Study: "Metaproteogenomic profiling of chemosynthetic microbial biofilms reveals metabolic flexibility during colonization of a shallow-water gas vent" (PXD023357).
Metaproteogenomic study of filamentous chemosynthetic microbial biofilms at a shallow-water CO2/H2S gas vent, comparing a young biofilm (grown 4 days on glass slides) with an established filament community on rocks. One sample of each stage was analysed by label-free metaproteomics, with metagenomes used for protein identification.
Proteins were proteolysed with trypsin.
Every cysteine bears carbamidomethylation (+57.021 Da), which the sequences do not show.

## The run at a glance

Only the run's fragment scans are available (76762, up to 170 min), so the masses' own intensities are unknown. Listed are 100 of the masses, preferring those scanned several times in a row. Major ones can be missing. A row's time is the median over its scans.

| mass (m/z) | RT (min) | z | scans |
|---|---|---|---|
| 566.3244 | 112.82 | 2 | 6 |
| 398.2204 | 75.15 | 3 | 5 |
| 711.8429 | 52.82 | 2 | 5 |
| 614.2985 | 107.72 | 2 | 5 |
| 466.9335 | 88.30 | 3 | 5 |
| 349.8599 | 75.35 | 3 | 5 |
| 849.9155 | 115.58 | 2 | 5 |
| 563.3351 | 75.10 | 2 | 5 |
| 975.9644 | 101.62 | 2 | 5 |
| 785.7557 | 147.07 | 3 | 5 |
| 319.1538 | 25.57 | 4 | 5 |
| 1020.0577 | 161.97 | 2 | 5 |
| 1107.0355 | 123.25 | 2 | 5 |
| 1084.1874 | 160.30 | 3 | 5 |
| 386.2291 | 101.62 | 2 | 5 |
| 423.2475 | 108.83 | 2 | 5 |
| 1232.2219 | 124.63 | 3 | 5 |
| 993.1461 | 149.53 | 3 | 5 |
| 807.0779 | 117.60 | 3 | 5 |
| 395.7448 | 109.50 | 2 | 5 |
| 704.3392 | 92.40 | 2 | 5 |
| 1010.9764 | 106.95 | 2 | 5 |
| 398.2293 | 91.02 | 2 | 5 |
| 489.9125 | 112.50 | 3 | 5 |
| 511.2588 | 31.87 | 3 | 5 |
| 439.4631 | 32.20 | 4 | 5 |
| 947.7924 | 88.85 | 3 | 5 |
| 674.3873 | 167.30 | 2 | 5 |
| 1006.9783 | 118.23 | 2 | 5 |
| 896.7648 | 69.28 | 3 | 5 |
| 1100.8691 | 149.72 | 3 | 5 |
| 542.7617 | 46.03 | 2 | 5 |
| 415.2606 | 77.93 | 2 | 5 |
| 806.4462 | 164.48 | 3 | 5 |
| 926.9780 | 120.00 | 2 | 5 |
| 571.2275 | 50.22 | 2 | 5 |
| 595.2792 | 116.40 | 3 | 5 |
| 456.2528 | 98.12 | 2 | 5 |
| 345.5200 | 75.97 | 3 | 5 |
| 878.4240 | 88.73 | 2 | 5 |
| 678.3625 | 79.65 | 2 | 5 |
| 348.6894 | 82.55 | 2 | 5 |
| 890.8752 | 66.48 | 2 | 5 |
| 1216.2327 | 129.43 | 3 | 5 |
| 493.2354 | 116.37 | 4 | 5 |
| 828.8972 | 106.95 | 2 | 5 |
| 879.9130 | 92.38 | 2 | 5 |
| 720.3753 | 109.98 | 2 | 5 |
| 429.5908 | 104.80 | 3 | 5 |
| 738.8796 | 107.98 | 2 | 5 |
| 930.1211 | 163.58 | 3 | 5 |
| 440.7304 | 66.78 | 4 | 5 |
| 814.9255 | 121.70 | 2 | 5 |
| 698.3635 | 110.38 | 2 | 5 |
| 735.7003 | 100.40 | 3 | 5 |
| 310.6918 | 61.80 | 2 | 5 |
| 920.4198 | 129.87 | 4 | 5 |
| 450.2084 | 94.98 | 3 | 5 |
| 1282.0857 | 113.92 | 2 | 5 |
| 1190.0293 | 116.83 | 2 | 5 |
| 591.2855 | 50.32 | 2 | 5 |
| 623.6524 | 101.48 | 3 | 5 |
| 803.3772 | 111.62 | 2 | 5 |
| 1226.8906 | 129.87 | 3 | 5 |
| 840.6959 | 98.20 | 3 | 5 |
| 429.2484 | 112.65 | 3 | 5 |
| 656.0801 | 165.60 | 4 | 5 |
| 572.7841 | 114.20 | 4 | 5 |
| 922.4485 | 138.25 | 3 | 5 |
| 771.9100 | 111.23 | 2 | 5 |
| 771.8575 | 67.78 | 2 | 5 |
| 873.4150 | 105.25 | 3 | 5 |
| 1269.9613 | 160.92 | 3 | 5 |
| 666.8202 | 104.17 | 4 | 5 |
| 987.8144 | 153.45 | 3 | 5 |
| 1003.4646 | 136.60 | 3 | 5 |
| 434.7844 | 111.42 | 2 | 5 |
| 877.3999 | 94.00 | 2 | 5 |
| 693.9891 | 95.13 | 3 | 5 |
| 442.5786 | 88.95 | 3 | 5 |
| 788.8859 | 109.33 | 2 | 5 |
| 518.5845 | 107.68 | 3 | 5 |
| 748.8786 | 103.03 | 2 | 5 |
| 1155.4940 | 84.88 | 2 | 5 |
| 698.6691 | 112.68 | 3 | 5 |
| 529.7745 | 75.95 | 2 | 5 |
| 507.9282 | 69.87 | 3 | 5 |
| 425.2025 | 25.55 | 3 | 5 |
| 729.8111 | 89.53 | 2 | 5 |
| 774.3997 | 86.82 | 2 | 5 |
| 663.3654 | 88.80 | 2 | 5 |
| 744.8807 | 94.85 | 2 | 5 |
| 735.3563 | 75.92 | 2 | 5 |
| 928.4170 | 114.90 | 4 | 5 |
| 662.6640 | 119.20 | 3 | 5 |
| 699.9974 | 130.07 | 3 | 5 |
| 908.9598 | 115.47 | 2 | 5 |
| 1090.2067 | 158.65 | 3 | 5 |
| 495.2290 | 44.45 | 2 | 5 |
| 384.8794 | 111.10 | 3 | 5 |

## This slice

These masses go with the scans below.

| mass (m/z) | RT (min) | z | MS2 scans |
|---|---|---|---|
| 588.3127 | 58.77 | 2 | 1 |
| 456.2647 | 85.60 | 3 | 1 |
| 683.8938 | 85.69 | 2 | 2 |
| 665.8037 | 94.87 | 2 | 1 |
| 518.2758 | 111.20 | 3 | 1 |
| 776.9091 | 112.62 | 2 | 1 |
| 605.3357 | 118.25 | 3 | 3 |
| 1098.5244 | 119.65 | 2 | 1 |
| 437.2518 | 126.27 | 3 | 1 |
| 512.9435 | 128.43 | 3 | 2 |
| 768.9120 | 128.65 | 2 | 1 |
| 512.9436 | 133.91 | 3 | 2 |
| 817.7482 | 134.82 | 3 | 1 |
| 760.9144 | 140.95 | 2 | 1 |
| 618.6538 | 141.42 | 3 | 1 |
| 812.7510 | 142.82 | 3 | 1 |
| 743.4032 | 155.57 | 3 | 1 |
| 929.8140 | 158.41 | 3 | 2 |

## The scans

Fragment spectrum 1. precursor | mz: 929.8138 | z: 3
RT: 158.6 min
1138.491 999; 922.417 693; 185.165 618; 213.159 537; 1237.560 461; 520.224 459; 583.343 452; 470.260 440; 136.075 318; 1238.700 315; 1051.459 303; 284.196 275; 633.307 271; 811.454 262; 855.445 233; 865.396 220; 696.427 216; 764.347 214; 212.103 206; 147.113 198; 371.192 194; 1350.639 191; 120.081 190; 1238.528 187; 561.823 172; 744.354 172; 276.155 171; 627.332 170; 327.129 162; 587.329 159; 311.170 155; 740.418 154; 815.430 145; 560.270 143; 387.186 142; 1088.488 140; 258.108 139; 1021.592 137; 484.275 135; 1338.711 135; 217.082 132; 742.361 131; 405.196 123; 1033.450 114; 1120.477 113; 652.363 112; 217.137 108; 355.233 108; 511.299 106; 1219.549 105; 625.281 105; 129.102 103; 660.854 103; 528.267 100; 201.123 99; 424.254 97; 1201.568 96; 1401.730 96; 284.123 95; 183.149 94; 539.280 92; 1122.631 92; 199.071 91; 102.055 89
Possible identities: not identified

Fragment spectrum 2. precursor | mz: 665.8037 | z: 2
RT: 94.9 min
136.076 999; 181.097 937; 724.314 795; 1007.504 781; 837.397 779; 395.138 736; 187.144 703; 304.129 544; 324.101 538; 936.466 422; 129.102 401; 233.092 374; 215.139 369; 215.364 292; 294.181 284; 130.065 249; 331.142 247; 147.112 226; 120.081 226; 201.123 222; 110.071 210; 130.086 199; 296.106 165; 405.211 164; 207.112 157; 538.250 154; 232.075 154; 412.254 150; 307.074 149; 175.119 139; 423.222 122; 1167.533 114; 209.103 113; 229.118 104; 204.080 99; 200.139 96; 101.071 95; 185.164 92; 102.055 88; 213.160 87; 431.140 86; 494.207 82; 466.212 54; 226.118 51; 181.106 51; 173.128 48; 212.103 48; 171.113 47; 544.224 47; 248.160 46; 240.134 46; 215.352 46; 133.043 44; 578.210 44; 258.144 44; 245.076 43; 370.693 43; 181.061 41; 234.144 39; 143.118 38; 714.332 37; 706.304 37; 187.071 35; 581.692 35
Possible identities: {"YCAVIGEDEFK": "99%"}
Identified fragments: 102.06 Imm-E; 120.08 Imm-F; 129.10 y1-H2O; 130.09 y1-NH3; 133.04 Imm-C(cam); 136.08 Imm-Y; 143.12 int AV-CO; 147.11 y1; 171.11 int AV; 185.16 int VI-CO; 187.07 int GE; 204.08 int CA-CO; 213.16 int VI; 232.08 int CA; 245.08 int ED; 294.18 y2; 296.11 a2; 324.10 b2; 331.14 int CAV; 395.14 b3; 405.21 y3-H2O; 423.22 y3; 431.14 int GEDE; 466.21 a4; 494.21 b4; 538.25 y4; 706.30 y6-H2O; 724.31 y6; 837.40 y7; 936.47 y8; 1007.50 y9; 1167.53 y10

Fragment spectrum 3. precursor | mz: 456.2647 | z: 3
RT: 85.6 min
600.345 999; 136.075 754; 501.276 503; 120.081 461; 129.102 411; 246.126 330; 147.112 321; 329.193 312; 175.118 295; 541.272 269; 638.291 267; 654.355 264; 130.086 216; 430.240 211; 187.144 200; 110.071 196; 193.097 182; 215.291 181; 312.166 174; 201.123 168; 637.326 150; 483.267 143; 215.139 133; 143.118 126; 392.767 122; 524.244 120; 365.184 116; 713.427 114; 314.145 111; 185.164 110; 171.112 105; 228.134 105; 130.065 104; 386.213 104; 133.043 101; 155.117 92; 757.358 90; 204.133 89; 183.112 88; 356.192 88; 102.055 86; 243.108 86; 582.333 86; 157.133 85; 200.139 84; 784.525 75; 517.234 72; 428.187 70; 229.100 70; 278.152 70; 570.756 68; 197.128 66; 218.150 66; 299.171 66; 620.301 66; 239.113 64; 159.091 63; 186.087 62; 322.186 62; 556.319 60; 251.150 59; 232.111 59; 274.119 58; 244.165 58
Possible identities: {"INQANIIVATPGR": "99%"}
Identified fragments: 175.12 y1; 200.14 a2; 228.13 b2; 299.17 int ANI; 312.17 y3-NH3; 314.15 int NQA; 329.19 y3; 356.19 b3; 428.19 int NQAN; 430.24 y4; 483.27 y5-H2O; 501.28 y5; 524.24 b5-NH3; 541.27 b5; 582.33 y6-H2O; 600.35 y6; 637.33 b6-NH3; 654.36 b6; 713.43 y7

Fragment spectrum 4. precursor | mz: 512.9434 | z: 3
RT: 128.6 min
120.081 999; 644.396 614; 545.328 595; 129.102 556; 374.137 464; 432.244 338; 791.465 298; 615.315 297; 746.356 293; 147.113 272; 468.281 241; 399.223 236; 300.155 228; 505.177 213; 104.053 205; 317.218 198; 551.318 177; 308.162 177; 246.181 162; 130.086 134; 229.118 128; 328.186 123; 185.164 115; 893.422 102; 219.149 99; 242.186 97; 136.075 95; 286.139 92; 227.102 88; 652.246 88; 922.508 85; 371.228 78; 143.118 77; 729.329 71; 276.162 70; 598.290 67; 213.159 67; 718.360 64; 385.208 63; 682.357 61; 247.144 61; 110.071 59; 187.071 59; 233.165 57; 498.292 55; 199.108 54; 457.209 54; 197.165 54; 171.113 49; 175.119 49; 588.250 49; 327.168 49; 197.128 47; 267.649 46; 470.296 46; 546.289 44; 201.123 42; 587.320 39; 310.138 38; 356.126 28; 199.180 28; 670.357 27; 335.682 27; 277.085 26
Possible identities: {"KLPEM[+15.9949]MFVIDAVK": "99%"}
Identified fragments: 104.05 Imm-M; 120.08 Imm-F; 129.10 y1-H2O; 130.09 y1-NH3; 143.12 int AV-CO; 147.11 y1; 171.11 int AV; 185.16 int VI-CO; 187.07 int DA; 199.11 int PE-CO; 201.12 int ID-CO; 213.16 int VI; 219.15 int FV-CO; 227.10 int PE; 229.12 int ID; 242.19 b2; 246.18 y2; 247.14 int FV; 277.09 int EM[+15.9949]; 286.14 int DAV; 300.16 int IDA; 308.16 b5(2+); 317.22 y3; 328.19 int VID; 356.13 int PEM[+15.9949]-H2O; 374.14 int PEM[+15.9949]; 399.22 int VIDA; 432.24 y4; 468.28 b4; 505.18 int PEM[+15.9949]M; 545.33 y5; 551.32 b5-CH4SO; 587.32 a5; 598.29 b5-NH3; 615.32 b5; 644.40 y6; 652.25 int PEM[+15.9949]MF; 682.36 b6-CH4SO; 718.36 a6; 729.33 b6-NH3; 746.36 b6; 791.47 y7; 893.42 b7; 922.51 y8

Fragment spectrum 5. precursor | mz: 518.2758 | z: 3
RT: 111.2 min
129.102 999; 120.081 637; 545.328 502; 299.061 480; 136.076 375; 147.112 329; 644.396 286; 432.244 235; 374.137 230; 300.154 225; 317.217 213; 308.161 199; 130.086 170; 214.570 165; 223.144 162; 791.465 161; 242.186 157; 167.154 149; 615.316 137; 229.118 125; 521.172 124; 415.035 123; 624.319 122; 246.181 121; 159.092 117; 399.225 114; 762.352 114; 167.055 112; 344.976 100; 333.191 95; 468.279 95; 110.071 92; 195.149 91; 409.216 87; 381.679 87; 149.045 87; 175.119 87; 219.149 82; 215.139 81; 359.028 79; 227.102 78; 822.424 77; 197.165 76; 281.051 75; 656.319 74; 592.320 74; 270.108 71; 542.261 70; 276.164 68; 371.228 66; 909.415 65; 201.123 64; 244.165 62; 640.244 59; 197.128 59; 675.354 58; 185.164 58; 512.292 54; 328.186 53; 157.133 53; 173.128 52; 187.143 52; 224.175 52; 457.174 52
Compared with scan 4, the neutral mass is about 16.00 Da heavier. Recurring here: scan 4's b5(2+), y1, y2, y3, y4, y5, y6 and y7. Moved by the same mass: scan 4's b6 to 762.35, b7 to 909.42.
Possible identities: {"KLPEM[+15.9949]M[+15.9949]FVIDAVK": "99%"}
Identified fragments: 120.08 Imm-F; 129.10 y1-H2O; 130.09 y1-NH3; 147.11 y1; 224.18 b2-H2O; 242.19 b2; 246.18 y2; 300.15 int IDA; 308.16 b5(2+); 317.22 y3; 328.19 int VID; 374.14 int PEM[+15.9949]; 381.68 b6(2+); 399.23 int VIDA; 432.24 y4; 468.28 b4; 521.17 int PEM[+15.9949]M[+15.9949]; 545.33 y5; 615.32 b5; 624.32 y11-CH4SO(2+); 644.40 y6; 656.32 y11(2+); 762.35 b6; 791.47 y7; 909.42 b7

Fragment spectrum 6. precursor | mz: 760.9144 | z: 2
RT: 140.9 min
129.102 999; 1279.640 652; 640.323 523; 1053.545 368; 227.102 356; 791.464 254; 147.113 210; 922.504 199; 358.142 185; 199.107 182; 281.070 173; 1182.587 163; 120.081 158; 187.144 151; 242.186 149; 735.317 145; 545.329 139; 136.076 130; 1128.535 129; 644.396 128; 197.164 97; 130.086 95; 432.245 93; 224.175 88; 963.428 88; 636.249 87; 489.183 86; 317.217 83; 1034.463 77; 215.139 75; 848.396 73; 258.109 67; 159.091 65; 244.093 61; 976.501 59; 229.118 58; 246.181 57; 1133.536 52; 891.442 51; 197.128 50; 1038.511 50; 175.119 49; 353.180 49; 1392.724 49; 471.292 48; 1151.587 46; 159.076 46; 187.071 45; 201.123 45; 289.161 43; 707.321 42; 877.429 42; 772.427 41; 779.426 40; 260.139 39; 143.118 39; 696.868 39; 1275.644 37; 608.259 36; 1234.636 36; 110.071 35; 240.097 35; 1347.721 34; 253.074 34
Compared with scan 4, the neutral mass is about 15.99 Da lighter. Recurring here: scan 4's y1, y2, y3, y4, y5, y6, y7 and y8. Moved by the same mass: that scan's b7 to 877.43.
Possible identities: {"KLPEMMFVIDAVK": "99%"}
Identified fragments: 120.08 Imm-F; 129.10 y1-H2O; 130.09 y1-NH3; 147.11 y1; 159.08 int DA-CO; 187.07 int DA; 199.11 int PE-CO; 201.12 int ID-CO; 224.18 b2-H2O; 227.10 int PE; 229.12 int ID; 242.19 b2; 246.18 y2; 317.22 y3; 358.14 int PEM; 432.25 y4; 489.18 int PEMM; 545.33 y5; 636.25 int PEMMF; 640.32 y11(2+); 644.40 y6; 696.87 y12(2+); 735.32 int PEMMFV; 791.46 y7; 877.43 b7; 922.50 y8; 976.50 b8; 1053.55 y9; 1182.59 y10; 1275.64 b11; 1279.64 y11; 1392.72 y12

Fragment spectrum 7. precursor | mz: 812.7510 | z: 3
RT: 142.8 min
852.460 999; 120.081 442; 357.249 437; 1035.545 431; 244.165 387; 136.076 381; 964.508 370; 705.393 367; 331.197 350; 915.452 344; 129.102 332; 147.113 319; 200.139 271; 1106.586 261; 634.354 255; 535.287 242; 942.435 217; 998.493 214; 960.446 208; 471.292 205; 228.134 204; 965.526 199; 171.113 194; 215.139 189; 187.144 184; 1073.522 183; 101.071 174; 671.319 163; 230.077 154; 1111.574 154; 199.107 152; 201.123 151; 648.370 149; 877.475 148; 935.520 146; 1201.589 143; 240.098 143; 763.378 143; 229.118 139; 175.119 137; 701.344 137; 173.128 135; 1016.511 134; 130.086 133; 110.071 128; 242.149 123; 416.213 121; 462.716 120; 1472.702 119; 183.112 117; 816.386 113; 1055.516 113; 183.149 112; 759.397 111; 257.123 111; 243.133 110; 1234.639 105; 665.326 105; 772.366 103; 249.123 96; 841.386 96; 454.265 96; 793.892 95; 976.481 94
Possible identities: {"TPPPFMTSTLQQAASTQLGFSPK selected as M+1": "99%"}
Identified fragments: 101.07 Imm-Q; 120.08 Imm-F; 129.10 y1-H2O; 130.09 y1-NH3; 147.11 y1; 171.11 a2; 199.11 b2; 244.17 y2; 331.20 y3; 535.29 y5; 648.37 y6; 671.32 b6; 759.40 y7-NH3; 772.37 b7; 841.39 b8-H2O; 877.48 y8; 942.44 b9-H2O; 960.45 b9; 964.51 y9; 1035.55 y10; 1055.52 b10-H2O; 1073.52 b10; 1106.59 y11; 1201.59 b11; 1234.64 y12

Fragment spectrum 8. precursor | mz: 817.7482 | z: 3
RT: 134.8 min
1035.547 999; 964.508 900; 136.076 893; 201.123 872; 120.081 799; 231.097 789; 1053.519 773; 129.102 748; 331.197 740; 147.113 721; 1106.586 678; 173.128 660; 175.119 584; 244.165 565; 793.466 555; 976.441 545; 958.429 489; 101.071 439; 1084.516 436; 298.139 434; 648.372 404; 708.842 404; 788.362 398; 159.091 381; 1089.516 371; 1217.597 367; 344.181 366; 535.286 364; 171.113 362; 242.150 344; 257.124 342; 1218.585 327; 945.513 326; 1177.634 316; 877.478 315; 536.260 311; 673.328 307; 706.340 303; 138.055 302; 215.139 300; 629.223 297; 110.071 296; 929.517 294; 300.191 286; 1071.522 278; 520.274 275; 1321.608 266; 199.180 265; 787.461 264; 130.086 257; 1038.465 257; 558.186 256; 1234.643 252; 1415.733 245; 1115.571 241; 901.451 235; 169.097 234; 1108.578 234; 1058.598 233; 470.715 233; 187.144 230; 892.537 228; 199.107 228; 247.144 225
Possible identities: {"TPPPFM[+15.9949]TSTLQQAASTQLGFSPK": "98%"}
Identified fragments: 101.07 Imm-Q; 120.08 Imm-F; 129.10 y1-H2O; 130.09 y1-NH3; 147.11 y1; 171.11 a2; 199.11 b2; 244.17 y2; 331.20 y3; 535.29 y5; 648.37 y6; 788.36 b7; 877.48 y8; 958.43 b9-H2O; 964.51 y9; 976.44 b9; 1035.55 y10; 1071.52 b10-H2O; 1089.52 b10; 1106.59 y11; 1217.60 b11; 1234.64 y12

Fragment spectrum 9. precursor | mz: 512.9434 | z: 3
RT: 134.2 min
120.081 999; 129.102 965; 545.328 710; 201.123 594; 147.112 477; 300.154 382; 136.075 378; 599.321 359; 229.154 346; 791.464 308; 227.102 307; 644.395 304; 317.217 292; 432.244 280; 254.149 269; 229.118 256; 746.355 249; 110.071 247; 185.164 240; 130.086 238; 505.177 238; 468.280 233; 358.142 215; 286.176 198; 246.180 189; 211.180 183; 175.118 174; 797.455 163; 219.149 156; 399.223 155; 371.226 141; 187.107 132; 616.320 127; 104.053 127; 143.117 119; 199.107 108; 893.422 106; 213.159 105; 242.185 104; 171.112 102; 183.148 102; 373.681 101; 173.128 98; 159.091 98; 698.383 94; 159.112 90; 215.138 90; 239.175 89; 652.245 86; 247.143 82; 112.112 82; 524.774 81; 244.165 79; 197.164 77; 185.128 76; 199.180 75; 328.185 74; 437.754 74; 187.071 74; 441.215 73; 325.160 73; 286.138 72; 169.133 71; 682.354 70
The same precursor as scan 4, but 6 min later. A modification may sit on another residue here, which would move the fragments between the two sites. The peaks in common include scan 4's b7, y1, y2, y3, y4, y5, y6 and y7.
Possible identities: {"KLPEMM[+15.9949]FVIDAVK": "95%"}
Identified fragments: 104.05 Imm-M; 120.08 Imm-F; 129.10 y1-H2O; 130.09 y1-NH3; 143.12 int AV-CO; 147.11 y1; 159.11 y3(2+); 171.11 int AV; 185.16 int VI-CO; 187.07 int DA; 199.11 int PE-CO; 201.12 int ID-CO; 213.16 int VI; 219.15 int FV-CO; 227.10 int PE; 229.12 int ID; 229.15 y2-NH3; 242.19 b2; 246.18 y2; 247.14 int FV; 286.14 int DAV; 300.15 int IDA; 317.22 y3; 328.19 int VID; 358.14 int PEM; 373.68 b6(2+); 399.22 int VIDA; 432.24 y4; 468.28 b4; 505.18 int PEMM[+15.9949]; 545.33 y5; 599.32 b5; 644.40 y6; 652.25 int PEMM[+15.9949]F; 682.35 b6-CH4SO; 746.36 b6; 791.46 y7; 893.42 b7

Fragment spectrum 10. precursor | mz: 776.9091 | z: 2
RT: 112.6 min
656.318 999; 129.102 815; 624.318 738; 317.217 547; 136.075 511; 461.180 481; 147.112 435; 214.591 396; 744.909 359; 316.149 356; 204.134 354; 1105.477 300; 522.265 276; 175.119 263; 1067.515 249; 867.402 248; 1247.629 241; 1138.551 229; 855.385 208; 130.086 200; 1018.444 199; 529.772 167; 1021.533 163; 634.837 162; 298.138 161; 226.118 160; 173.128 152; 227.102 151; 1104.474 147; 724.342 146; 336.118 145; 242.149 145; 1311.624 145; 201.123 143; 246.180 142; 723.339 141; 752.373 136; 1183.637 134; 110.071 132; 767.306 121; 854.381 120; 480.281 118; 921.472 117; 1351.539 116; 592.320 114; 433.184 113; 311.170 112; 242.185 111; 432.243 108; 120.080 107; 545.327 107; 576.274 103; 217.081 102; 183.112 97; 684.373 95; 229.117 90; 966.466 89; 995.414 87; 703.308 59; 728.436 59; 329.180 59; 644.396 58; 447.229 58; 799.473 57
Same neutral mass as scan 5, at another charge. Shared peaks include that scan's b2, y1, y2, y3, y4, y5, y6 and y11(2+).
Possible identities: {"KLPEM[+15.9949]M[+15.9949]FVIDAVK": "99%"}
Identified fragments: 120.08 Imm-F; 129.10 y1-H2O; 130.09 y1-NH3; 147.11 y1; 242.19 b2; 246.18 y2; 317.22 y3; 432.24 y4; 545.33 y5; 624.32 y11-CH4SO(2+); 644.40 y6; 656.32 y11(2+); 744.91 precursor-CH4SO(2+); 767.31 int PEM[+15.9949]M[+15.9949]FV; 921.47 y8-NH3; 1021.53 y9-CH4SO; 1067.52 y9-H2O; 1247.63 y11-CH4SO; 1311.62 y11

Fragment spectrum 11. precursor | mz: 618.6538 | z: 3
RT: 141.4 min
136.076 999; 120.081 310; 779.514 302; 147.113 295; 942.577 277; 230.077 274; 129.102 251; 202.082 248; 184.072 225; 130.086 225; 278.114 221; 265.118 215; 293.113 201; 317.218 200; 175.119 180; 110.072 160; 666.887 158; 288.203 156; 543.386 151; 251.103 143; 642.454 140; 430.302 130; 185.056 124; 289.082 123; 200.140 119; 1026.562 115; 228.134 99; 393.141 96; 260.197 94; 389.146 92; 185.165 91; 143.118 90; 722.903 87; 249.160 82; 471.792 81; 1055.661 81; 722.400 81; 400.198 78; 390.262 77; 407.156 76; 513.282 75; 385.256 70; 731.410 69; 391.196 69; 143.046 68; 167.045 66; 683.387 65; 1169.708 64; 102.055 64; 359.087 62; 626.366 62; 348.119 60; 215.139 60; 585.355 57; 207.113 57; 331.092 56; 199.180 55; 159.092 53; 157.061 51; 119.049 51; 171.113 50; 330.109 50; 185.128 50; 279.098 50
Possible identities: {"NDYEYNIYHVLIGIK": "99%"}
Identified fragments: 102.06 Imm-E; 110.07 Imm-H; 129.10 y1-H2O; 130.09 y1-NH3; 136.08 Imm-Y; 143.12 int IG-CO; 147.11 y1; 171.11 int IG; 200.14 int NI-CO; 202.08 a2; 228.13 int NI; 230.08 b2; 251.10 int DY-CO; 260.20 y2; 265.12 int YE-CO; 278.11 int YN; 279.10 int DY; 293.11 int YE; 317.22 y3; 389.15 int EYN-H2O; 390.26 y7(2+); 391.20 int YNI; 393.14 b3; 400.20 int YHV; 407.16 int EYN; 430.30 y4; 471.79 y8(2+); 513.28 int IYHV; 543.39 y5; 585.36 y10(2+); 642.45 y6; 666.89 y11(2+); 722.40 y12-H2O(2+); 722.90 y12-H2O(2+) isotope; 731.41 y12(2+); 779.51 y7; 942.58 y8; 1055.66 y9; 1169.71 y10

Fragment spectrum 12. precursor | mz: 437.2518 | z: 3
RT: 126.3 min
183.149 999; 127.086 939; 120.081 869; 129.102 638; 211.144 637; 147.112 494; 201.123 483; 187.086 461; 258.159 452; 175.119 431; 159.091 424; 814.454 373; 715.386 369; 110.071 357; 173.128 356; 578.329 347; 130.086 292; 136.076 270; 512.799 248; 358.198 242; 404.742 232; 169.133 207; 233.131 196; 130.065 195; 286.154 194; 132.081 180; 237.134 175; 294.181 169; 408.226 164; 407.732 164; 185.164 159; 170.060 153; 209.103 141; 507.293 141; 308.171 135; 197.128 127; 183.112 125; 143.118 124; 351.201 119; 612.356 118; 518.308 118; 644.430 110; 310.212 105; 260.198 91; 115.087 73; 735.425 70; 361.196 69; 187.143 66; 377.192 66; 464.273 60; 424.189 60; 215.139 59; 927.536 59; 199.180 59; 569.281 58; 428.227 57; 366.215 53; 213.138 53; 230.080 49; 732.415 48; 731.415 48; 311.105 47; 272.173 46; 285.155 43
Possible identities: {"VWPIVHAVNFK": "98%"}
Identified fragments: 110.07 Imm-H; 120.08 Imm-F; 129.10 y1-H2O; 130.09 y1-NH3; 147.11 y1; 159.09 Imm-W; 258.16 a2; 285.16 int AVN; 286.15 b2; 294.18 y2; 308.17 int VHA; 310.21 int PIV; 358.20 y6(2+); 407.73 y7(2+); 408.23 y3; 464.27 y8(2+); 507.29 y4; 512.80 y9(2+); 518.31 int PIVHA; 578.33 y5; 715.39 y6; 732.42 b6; 814.45 y7; 927.54 y8

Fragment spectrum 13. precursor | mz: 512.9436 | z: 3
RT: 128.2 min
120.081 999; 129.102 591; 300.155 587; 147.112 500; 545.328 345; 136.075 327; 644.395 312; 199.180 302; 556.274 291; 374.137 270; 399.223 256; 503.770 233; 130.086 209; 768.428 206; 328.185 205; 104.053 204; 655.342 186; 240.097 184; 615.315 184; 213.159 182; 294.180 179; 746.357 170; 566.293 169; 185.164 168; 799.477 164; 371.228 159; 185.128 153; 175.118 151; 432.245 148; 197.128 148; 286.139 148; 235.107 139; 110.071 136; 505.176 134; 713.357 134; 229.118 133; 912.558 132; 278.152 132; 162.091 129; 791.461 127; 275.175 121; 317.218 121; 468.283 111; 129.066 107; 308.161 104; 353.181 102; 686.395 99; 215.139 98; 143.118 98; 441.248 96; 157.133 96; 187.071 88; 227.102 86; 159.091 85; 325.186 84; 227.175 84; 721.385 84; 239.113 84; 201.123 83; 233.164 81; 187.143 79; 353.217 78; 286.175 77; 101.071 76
Same precursor as scan 4 and at about the same time. Shared peaks include that scan's b5(2+), b6, y1, y3, y4, y5, y6 and y7.
Possible identities: {"KLPEM[+15.9949]MFVIDAVK": "95%"}
Identified fragments: 104.05 Imm-M; 120.08 Imm-F; 129.10 y1-H2O; 130.09 y1-NH3; 147.11 y1; 286.14 int DAV; 300.16 int IDA; 308.16 b5(2+); 317.22 y3; 328.19 int VID; 374.14 int PEM[+15.9949]; 399.22 int VIDA; 432.25 y4; 468.28 b4; 505.18 int PEM[+15.9949]M; 545.33 y5; 615.32 b5; 644.40 y6; 746.36 b6; 791.46 y7

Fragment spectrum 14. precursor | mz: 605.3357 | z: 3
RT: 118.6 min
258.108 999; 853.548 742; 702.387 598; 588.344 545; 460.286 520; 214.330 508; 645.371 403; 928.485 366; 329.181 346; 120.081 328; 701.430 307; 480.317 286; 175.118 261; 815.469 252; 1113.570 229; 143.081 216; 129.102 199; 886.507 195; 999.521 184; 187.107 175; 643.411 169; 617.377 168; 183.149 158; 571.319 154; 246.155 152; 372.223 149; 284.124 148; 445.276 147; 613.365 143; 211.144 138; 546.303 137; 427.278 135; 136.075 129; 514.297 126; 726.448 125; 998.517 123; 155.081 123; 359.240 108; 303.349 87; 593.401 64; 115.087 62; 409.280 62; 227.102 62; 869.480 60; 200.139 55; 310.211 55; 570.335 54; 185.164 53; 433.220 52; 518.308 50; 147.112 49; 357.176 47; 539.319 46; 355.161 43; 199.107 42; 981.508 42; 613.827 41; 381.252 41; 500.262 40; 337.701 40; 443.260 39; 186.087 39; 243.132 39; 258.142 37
Possible identities: {"FREIVGPEANLQTLAR": "99%"}
Identified fragments: 120.08 Imm-F; 155.08 int GP; 175.12 y1; 186.09 int AN; 199.11 int PE-CO; 227.10 int PE; 243.13 int EI; 246.16 y2; 284.12 int GPE; 355.16 int GPEA; 359.24 y3; 433.22 b3; 443.26 y4-NH3; 460.29 y4; 500.26 b9(2+); 518.31 a4; 546.30 b4; 570.34 y5-H2O; 571.32 y5-NH3; 588.34 y5; 613.83 b11(2+); 617.38 a5; 645.37 b5; 701.43 y6; 702.39 b6; 815.47 y7; 869.48 y8-NH3; 886.51 y8; 928.49 b8; 981.51 b9-H2O; 998.52 y9-NH3; 999.52 b9; 1113.57 b10

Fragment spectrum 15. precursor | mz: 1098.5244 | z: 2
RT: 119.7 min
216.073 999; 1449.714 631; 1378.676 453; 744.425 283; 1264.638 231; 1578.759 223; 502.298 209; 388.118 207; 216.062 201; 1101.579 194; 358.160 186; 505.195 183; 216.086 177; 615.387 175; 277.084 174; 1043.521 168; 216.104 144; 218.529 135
Possible identities: no reliable match

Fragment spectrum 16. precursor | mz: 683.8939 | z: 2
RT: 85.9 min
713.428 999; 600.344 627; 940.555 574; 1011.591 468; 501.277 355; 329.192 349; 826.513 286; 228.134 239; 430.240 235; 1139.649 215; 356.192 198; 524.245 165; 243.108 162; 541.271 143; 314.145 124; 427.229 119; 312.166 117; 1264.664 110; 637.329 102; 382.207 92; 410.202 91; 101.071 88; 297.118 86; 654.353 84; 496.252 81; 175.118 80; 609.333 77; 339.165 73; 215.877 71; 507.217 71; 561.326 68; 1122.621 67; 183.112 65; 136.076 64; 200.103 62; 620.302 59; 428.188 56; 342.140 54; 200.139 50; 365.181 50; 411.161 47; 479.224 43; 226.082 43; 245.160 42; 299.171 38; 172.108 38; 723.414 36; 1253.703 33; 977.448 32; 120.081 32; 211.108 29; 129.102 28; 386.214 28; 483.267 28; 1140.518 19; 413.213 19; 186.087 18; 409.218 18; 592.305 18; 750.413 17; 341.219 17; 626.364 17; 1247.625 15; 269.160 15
Same neutral mass as scan 3, at another charge and at about the same time. Shared peaks include scan 3's b5, b6, y1, y3, y4, y5, y6 and y7.
Possible identities: {"INQANIIVATPGR": "99%"}
Identified fragments: 101.07 Imm-Q; 172.11 int QA-CO; 175.12 y1; 186.09 int AN; 200.10 int QA; 200.14 a2; 211.11 b2-NH3; 228.13 b2; 243.11 int NQ; 299.17 int ANI; 312.17 y3-NH3; 314.15 int NQA; 329.19 y3; 339.17 b3-NH3; 341.22 int NII; 356.19 b3; 409.22 b4-H2O; 410.20 b4-NH3; 413.21 y4-NH3; 427.23 b4; 428.19 int NQAN; 430.24 y4; 483.27 y5-H2O; 501.28 y5; 524.25 b5-NH3; 541.27 b5; 561.33 y11-H2O(2+); 600.34 y6; 626.36 a6; 637.33 b6-NH3; 654.35 b6; 713.43 y7; 750.41 b7-NH3; 826.51 y8; 940.56 y9; 1011.59 y10; 1122.62 y11-NH3; 1139.65 y11; 1253.70 y12

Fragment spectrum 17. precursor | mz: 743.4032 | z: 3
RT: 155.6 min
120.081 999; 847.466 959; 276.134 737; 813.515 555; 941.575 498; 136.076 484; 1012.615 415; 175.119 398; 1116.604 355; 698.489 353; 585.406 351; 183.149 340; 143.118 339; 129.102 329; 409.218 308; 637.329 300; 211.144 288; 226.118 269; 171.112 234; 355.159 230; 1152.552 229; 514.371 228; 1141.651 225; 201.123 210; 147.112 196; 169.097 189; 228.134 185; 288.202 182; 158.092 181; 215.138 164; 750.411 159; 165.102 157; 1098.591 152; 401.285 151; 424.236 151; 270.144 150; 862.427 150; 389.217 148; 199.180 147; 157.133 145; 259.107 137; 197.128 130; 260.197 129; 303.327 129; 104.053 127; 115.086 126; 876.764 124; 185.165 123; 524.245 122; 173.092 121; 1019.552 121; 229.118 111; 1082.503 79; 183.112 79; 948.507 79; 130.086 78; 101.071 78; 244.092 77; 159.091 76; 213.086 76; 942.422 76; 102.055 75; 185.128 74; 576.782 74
Possible identities: {"FQITGLDSPQEAQDLALLLR": "99%"}
Identified fragments: 101.07 Imm-Q; 102.06 Imm-E; 120.08 Imm-F; 158.09 y1-NH3; 175.12 y1; 259.11 b2-NH3; 276.13 b2; 288.20 y2; 355.16 int PQE; 389.22 b3; 401.29 y3; 514.37 y4; 585.41 y5; 698.49 y6; 813.52 y7; 862.43 b8; 941.58 y8; 1012.62 y9; 1141.65 y10
Apparently also in the isolation window: GLMDFAAENFPSTPLLDYAR/3 at m/z 743.36, with 171.11 b2; 409.22 y3; 524.25 y4; 637.33 y5; 750.41 y6; 847.47 y7; 948.51 y8

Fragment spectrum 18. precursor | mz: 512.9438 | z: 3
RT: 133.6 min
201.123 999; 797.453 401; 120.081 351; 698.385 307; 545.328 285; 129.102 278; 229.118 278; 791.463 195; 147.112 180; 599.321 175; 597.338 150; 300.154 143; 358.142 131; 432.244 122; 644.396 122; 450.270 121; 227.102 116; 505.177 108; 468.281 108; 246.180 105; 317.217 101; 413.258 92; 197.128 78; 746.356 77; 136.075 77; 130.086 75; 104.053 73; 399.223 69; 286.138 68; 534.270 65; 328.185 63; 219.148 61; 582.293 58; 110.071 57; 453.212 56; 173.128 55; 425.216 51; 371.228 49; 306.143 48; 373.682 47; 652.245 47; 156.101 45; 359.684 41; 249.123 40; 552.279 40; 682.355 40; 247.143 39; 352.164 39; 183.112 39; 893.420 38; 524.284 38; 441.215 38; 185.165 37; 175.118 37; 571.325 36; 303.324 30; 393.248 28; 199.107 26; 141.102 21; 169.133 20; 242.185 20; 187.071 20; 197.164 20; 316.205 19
Same precursor as scan 13, but 5 min later. A modification may sit on another residue here, which would move the fragments between the two sites. Shared peaks include scan 13's b4, b6, y1, y3, y4, y5, y6 and y7.
Possible identities: {"KLPEMM[+15.9949]FVIDAVK": "98%"}
Identified fragments: 104.05 Imm-M; 120.08 Imm-F; 129.10 y1-H2O; 130.09 y1-NH3; 147.11 y1; 242.19 b2; 246.18 y2; 286.14 int DAV; 300.15 int IDA; 317.22 y3; 358.14 int PEM; 373.68 b6(2+); 399.22 int VIDA; 432.24 y4; 450.27 b4-H2O; 468.28 b4; 505.18 int PEMM[+15.9949]; 545.33 y5; 571.33 a5; 582.29 b5-NH3; 599.32 b5; 644.40 y6; 652.25 int PEMM[+15.9949]F; 682.36 b6-CH4SO; 746.36 b6; 791.46 y7; 893.42 b7
Apparently also in the isolation window: DIVTFGFVK/2 at m/z 513.29, with 229.12 b2; 328.19 b3; 393.25 y3; 597.34 y5; 698.39 y6; 797.45 y7

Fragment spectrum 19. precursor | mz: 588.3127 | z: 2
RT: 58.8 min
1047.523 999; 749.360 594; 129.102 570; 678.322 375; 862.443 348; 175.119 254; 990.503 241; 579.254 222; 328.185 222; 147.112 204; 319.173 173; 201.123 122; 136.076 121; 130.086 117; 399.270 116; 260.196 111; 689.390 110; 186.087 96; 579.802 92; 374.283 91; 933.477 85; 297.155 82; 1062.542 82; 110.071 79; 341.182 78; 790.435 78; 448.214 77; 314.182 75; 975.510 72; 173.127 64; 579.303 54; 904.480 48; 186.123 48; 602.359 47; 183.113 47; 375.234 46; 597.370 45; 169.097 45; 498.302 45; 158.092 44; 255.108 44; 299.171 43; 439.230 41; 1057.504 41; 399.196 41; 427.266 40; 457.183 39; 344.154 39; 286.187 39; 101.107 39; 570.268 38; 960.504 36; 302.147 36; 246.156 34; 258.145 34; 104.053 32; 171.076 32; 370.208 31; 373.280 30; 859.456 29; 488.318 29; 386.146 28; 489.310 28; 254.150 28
Possible identities: {"KGGALAVMESGR": "99%"}
Identified fragments: 101.11 a1; 104.05 Imm-M; 158.09 y1-NH3; 169.10 b2-NH3; 175.12 y1; 186.09 int GGA; 186.12 b2; 286.19 a4; 297.16 b4-NH3; 299.17 int GGAL; 302.15 y3-NH3; 314.18 b4; 319.17 y3; 399.27 a5; 427.27 b5; 448.21 y4; 498.30 b6; 579.25 y5; 579.30 precursor-H2O(2+); 579.80 precursor-NH3(2+); 597.37 b7; 678.32 y6; 749.36 y7; 862.44 y8; 933.48 y9; 990.50 y10; 1047.52 y11

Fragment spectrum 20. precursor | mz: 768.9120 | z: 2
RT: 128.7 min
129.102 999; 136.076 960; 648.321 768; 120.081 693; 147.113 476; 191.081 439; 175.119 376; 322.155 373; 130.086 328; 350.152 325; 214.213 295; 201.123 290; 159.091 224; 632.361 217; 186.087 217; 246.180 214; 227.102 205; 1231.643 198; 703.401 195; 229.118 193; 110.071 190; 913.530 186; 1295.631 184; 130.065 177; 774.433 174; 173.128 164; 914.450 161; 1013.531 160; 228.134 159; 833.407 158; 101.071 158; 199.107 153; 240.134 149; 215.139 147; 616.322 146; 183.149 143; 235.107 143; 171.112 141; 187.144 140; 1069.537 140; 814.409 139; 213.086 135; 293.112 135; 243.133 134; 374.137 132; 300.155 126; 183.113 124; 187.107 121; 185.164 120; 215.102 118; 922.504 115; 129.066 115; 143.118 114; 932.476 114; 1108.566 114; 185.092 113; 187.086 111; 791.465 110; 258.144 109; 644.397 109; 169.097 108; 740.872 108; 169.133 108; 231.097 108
The same neutral mass as scan 18, at another charge, but 5 min earlier. A modification may sit on another residue here, which would move the fragments between the two sites. The peaks in common include that scan's y1, y2, y6 and y7.
Possible identities: {"KLPEM[+15.9949]MFVIDAVK": "95%", "KLPEMM[+15.9949]FVIDAVK": "5%"}
Identified fragments for the first candidate: 120.08 Imm-F; 129.10 y1-H2O; 130.09 y1-NH3; 147.11 y1; 246.18 y2; 300.16 int IDA; 374.14 int PEM[+15.9949]; 616.32 y11-CH4SO(2+); 644.40 y6; 648.32 y11(2+); 774.43 y7-NH3; 791.47 y7; 922.50 y8; 1069.54 y9; 1231.64 y11-CH4SO; 1295.63 y11

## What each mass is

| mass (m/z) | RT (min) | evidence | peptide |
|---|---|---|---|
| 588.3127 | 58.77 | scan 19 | KGGALAVMESGR |
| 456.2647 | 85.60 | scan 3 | INQANIIVATPGR |
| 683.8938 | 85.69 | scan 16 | INQANIIVATPGR |
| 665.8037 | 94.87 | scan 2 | YCAVIGEDEFK |
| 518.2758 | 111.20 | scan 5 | KLPEM[+15.9949]M[+15.9949]FVIDAVK |
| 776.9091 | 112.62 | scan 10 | KLPEM[+15.9949]M[+15.9949]FVIDAVK |
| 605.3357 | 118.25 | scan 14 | FREIVGPEANLQTLAR |
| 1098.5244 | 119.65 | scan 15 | unassigned |
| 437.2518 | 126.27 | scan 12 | VWPIVHAVNFK |
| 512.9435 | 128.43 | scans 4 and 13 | KLPEM[+15.9949]MFVIDAVK |
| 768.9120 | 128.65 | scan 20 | KLPEM[+15.9949]MFVIDAVK (site uncertain) |
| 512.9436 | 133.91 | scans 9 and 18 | KLPEMM[+15.9949]FVIDAVK |
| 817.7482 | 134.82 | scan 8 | TPPPFM[+15.9949]TSTLQQAASTQLGFSPK |
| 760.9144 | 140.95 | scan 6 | KLPEMMFVIDAVK |
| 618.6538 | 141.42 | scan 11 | NDYEYNIYHVLIGIK |
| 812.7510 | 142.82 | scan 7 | TPPPFMTSTLQQAASTQLGFSPK selected as M+1 |
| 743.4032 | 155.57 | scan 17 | FQITGLDSPQEAQDLALLLR |
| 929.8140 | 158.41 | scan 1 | unassigned |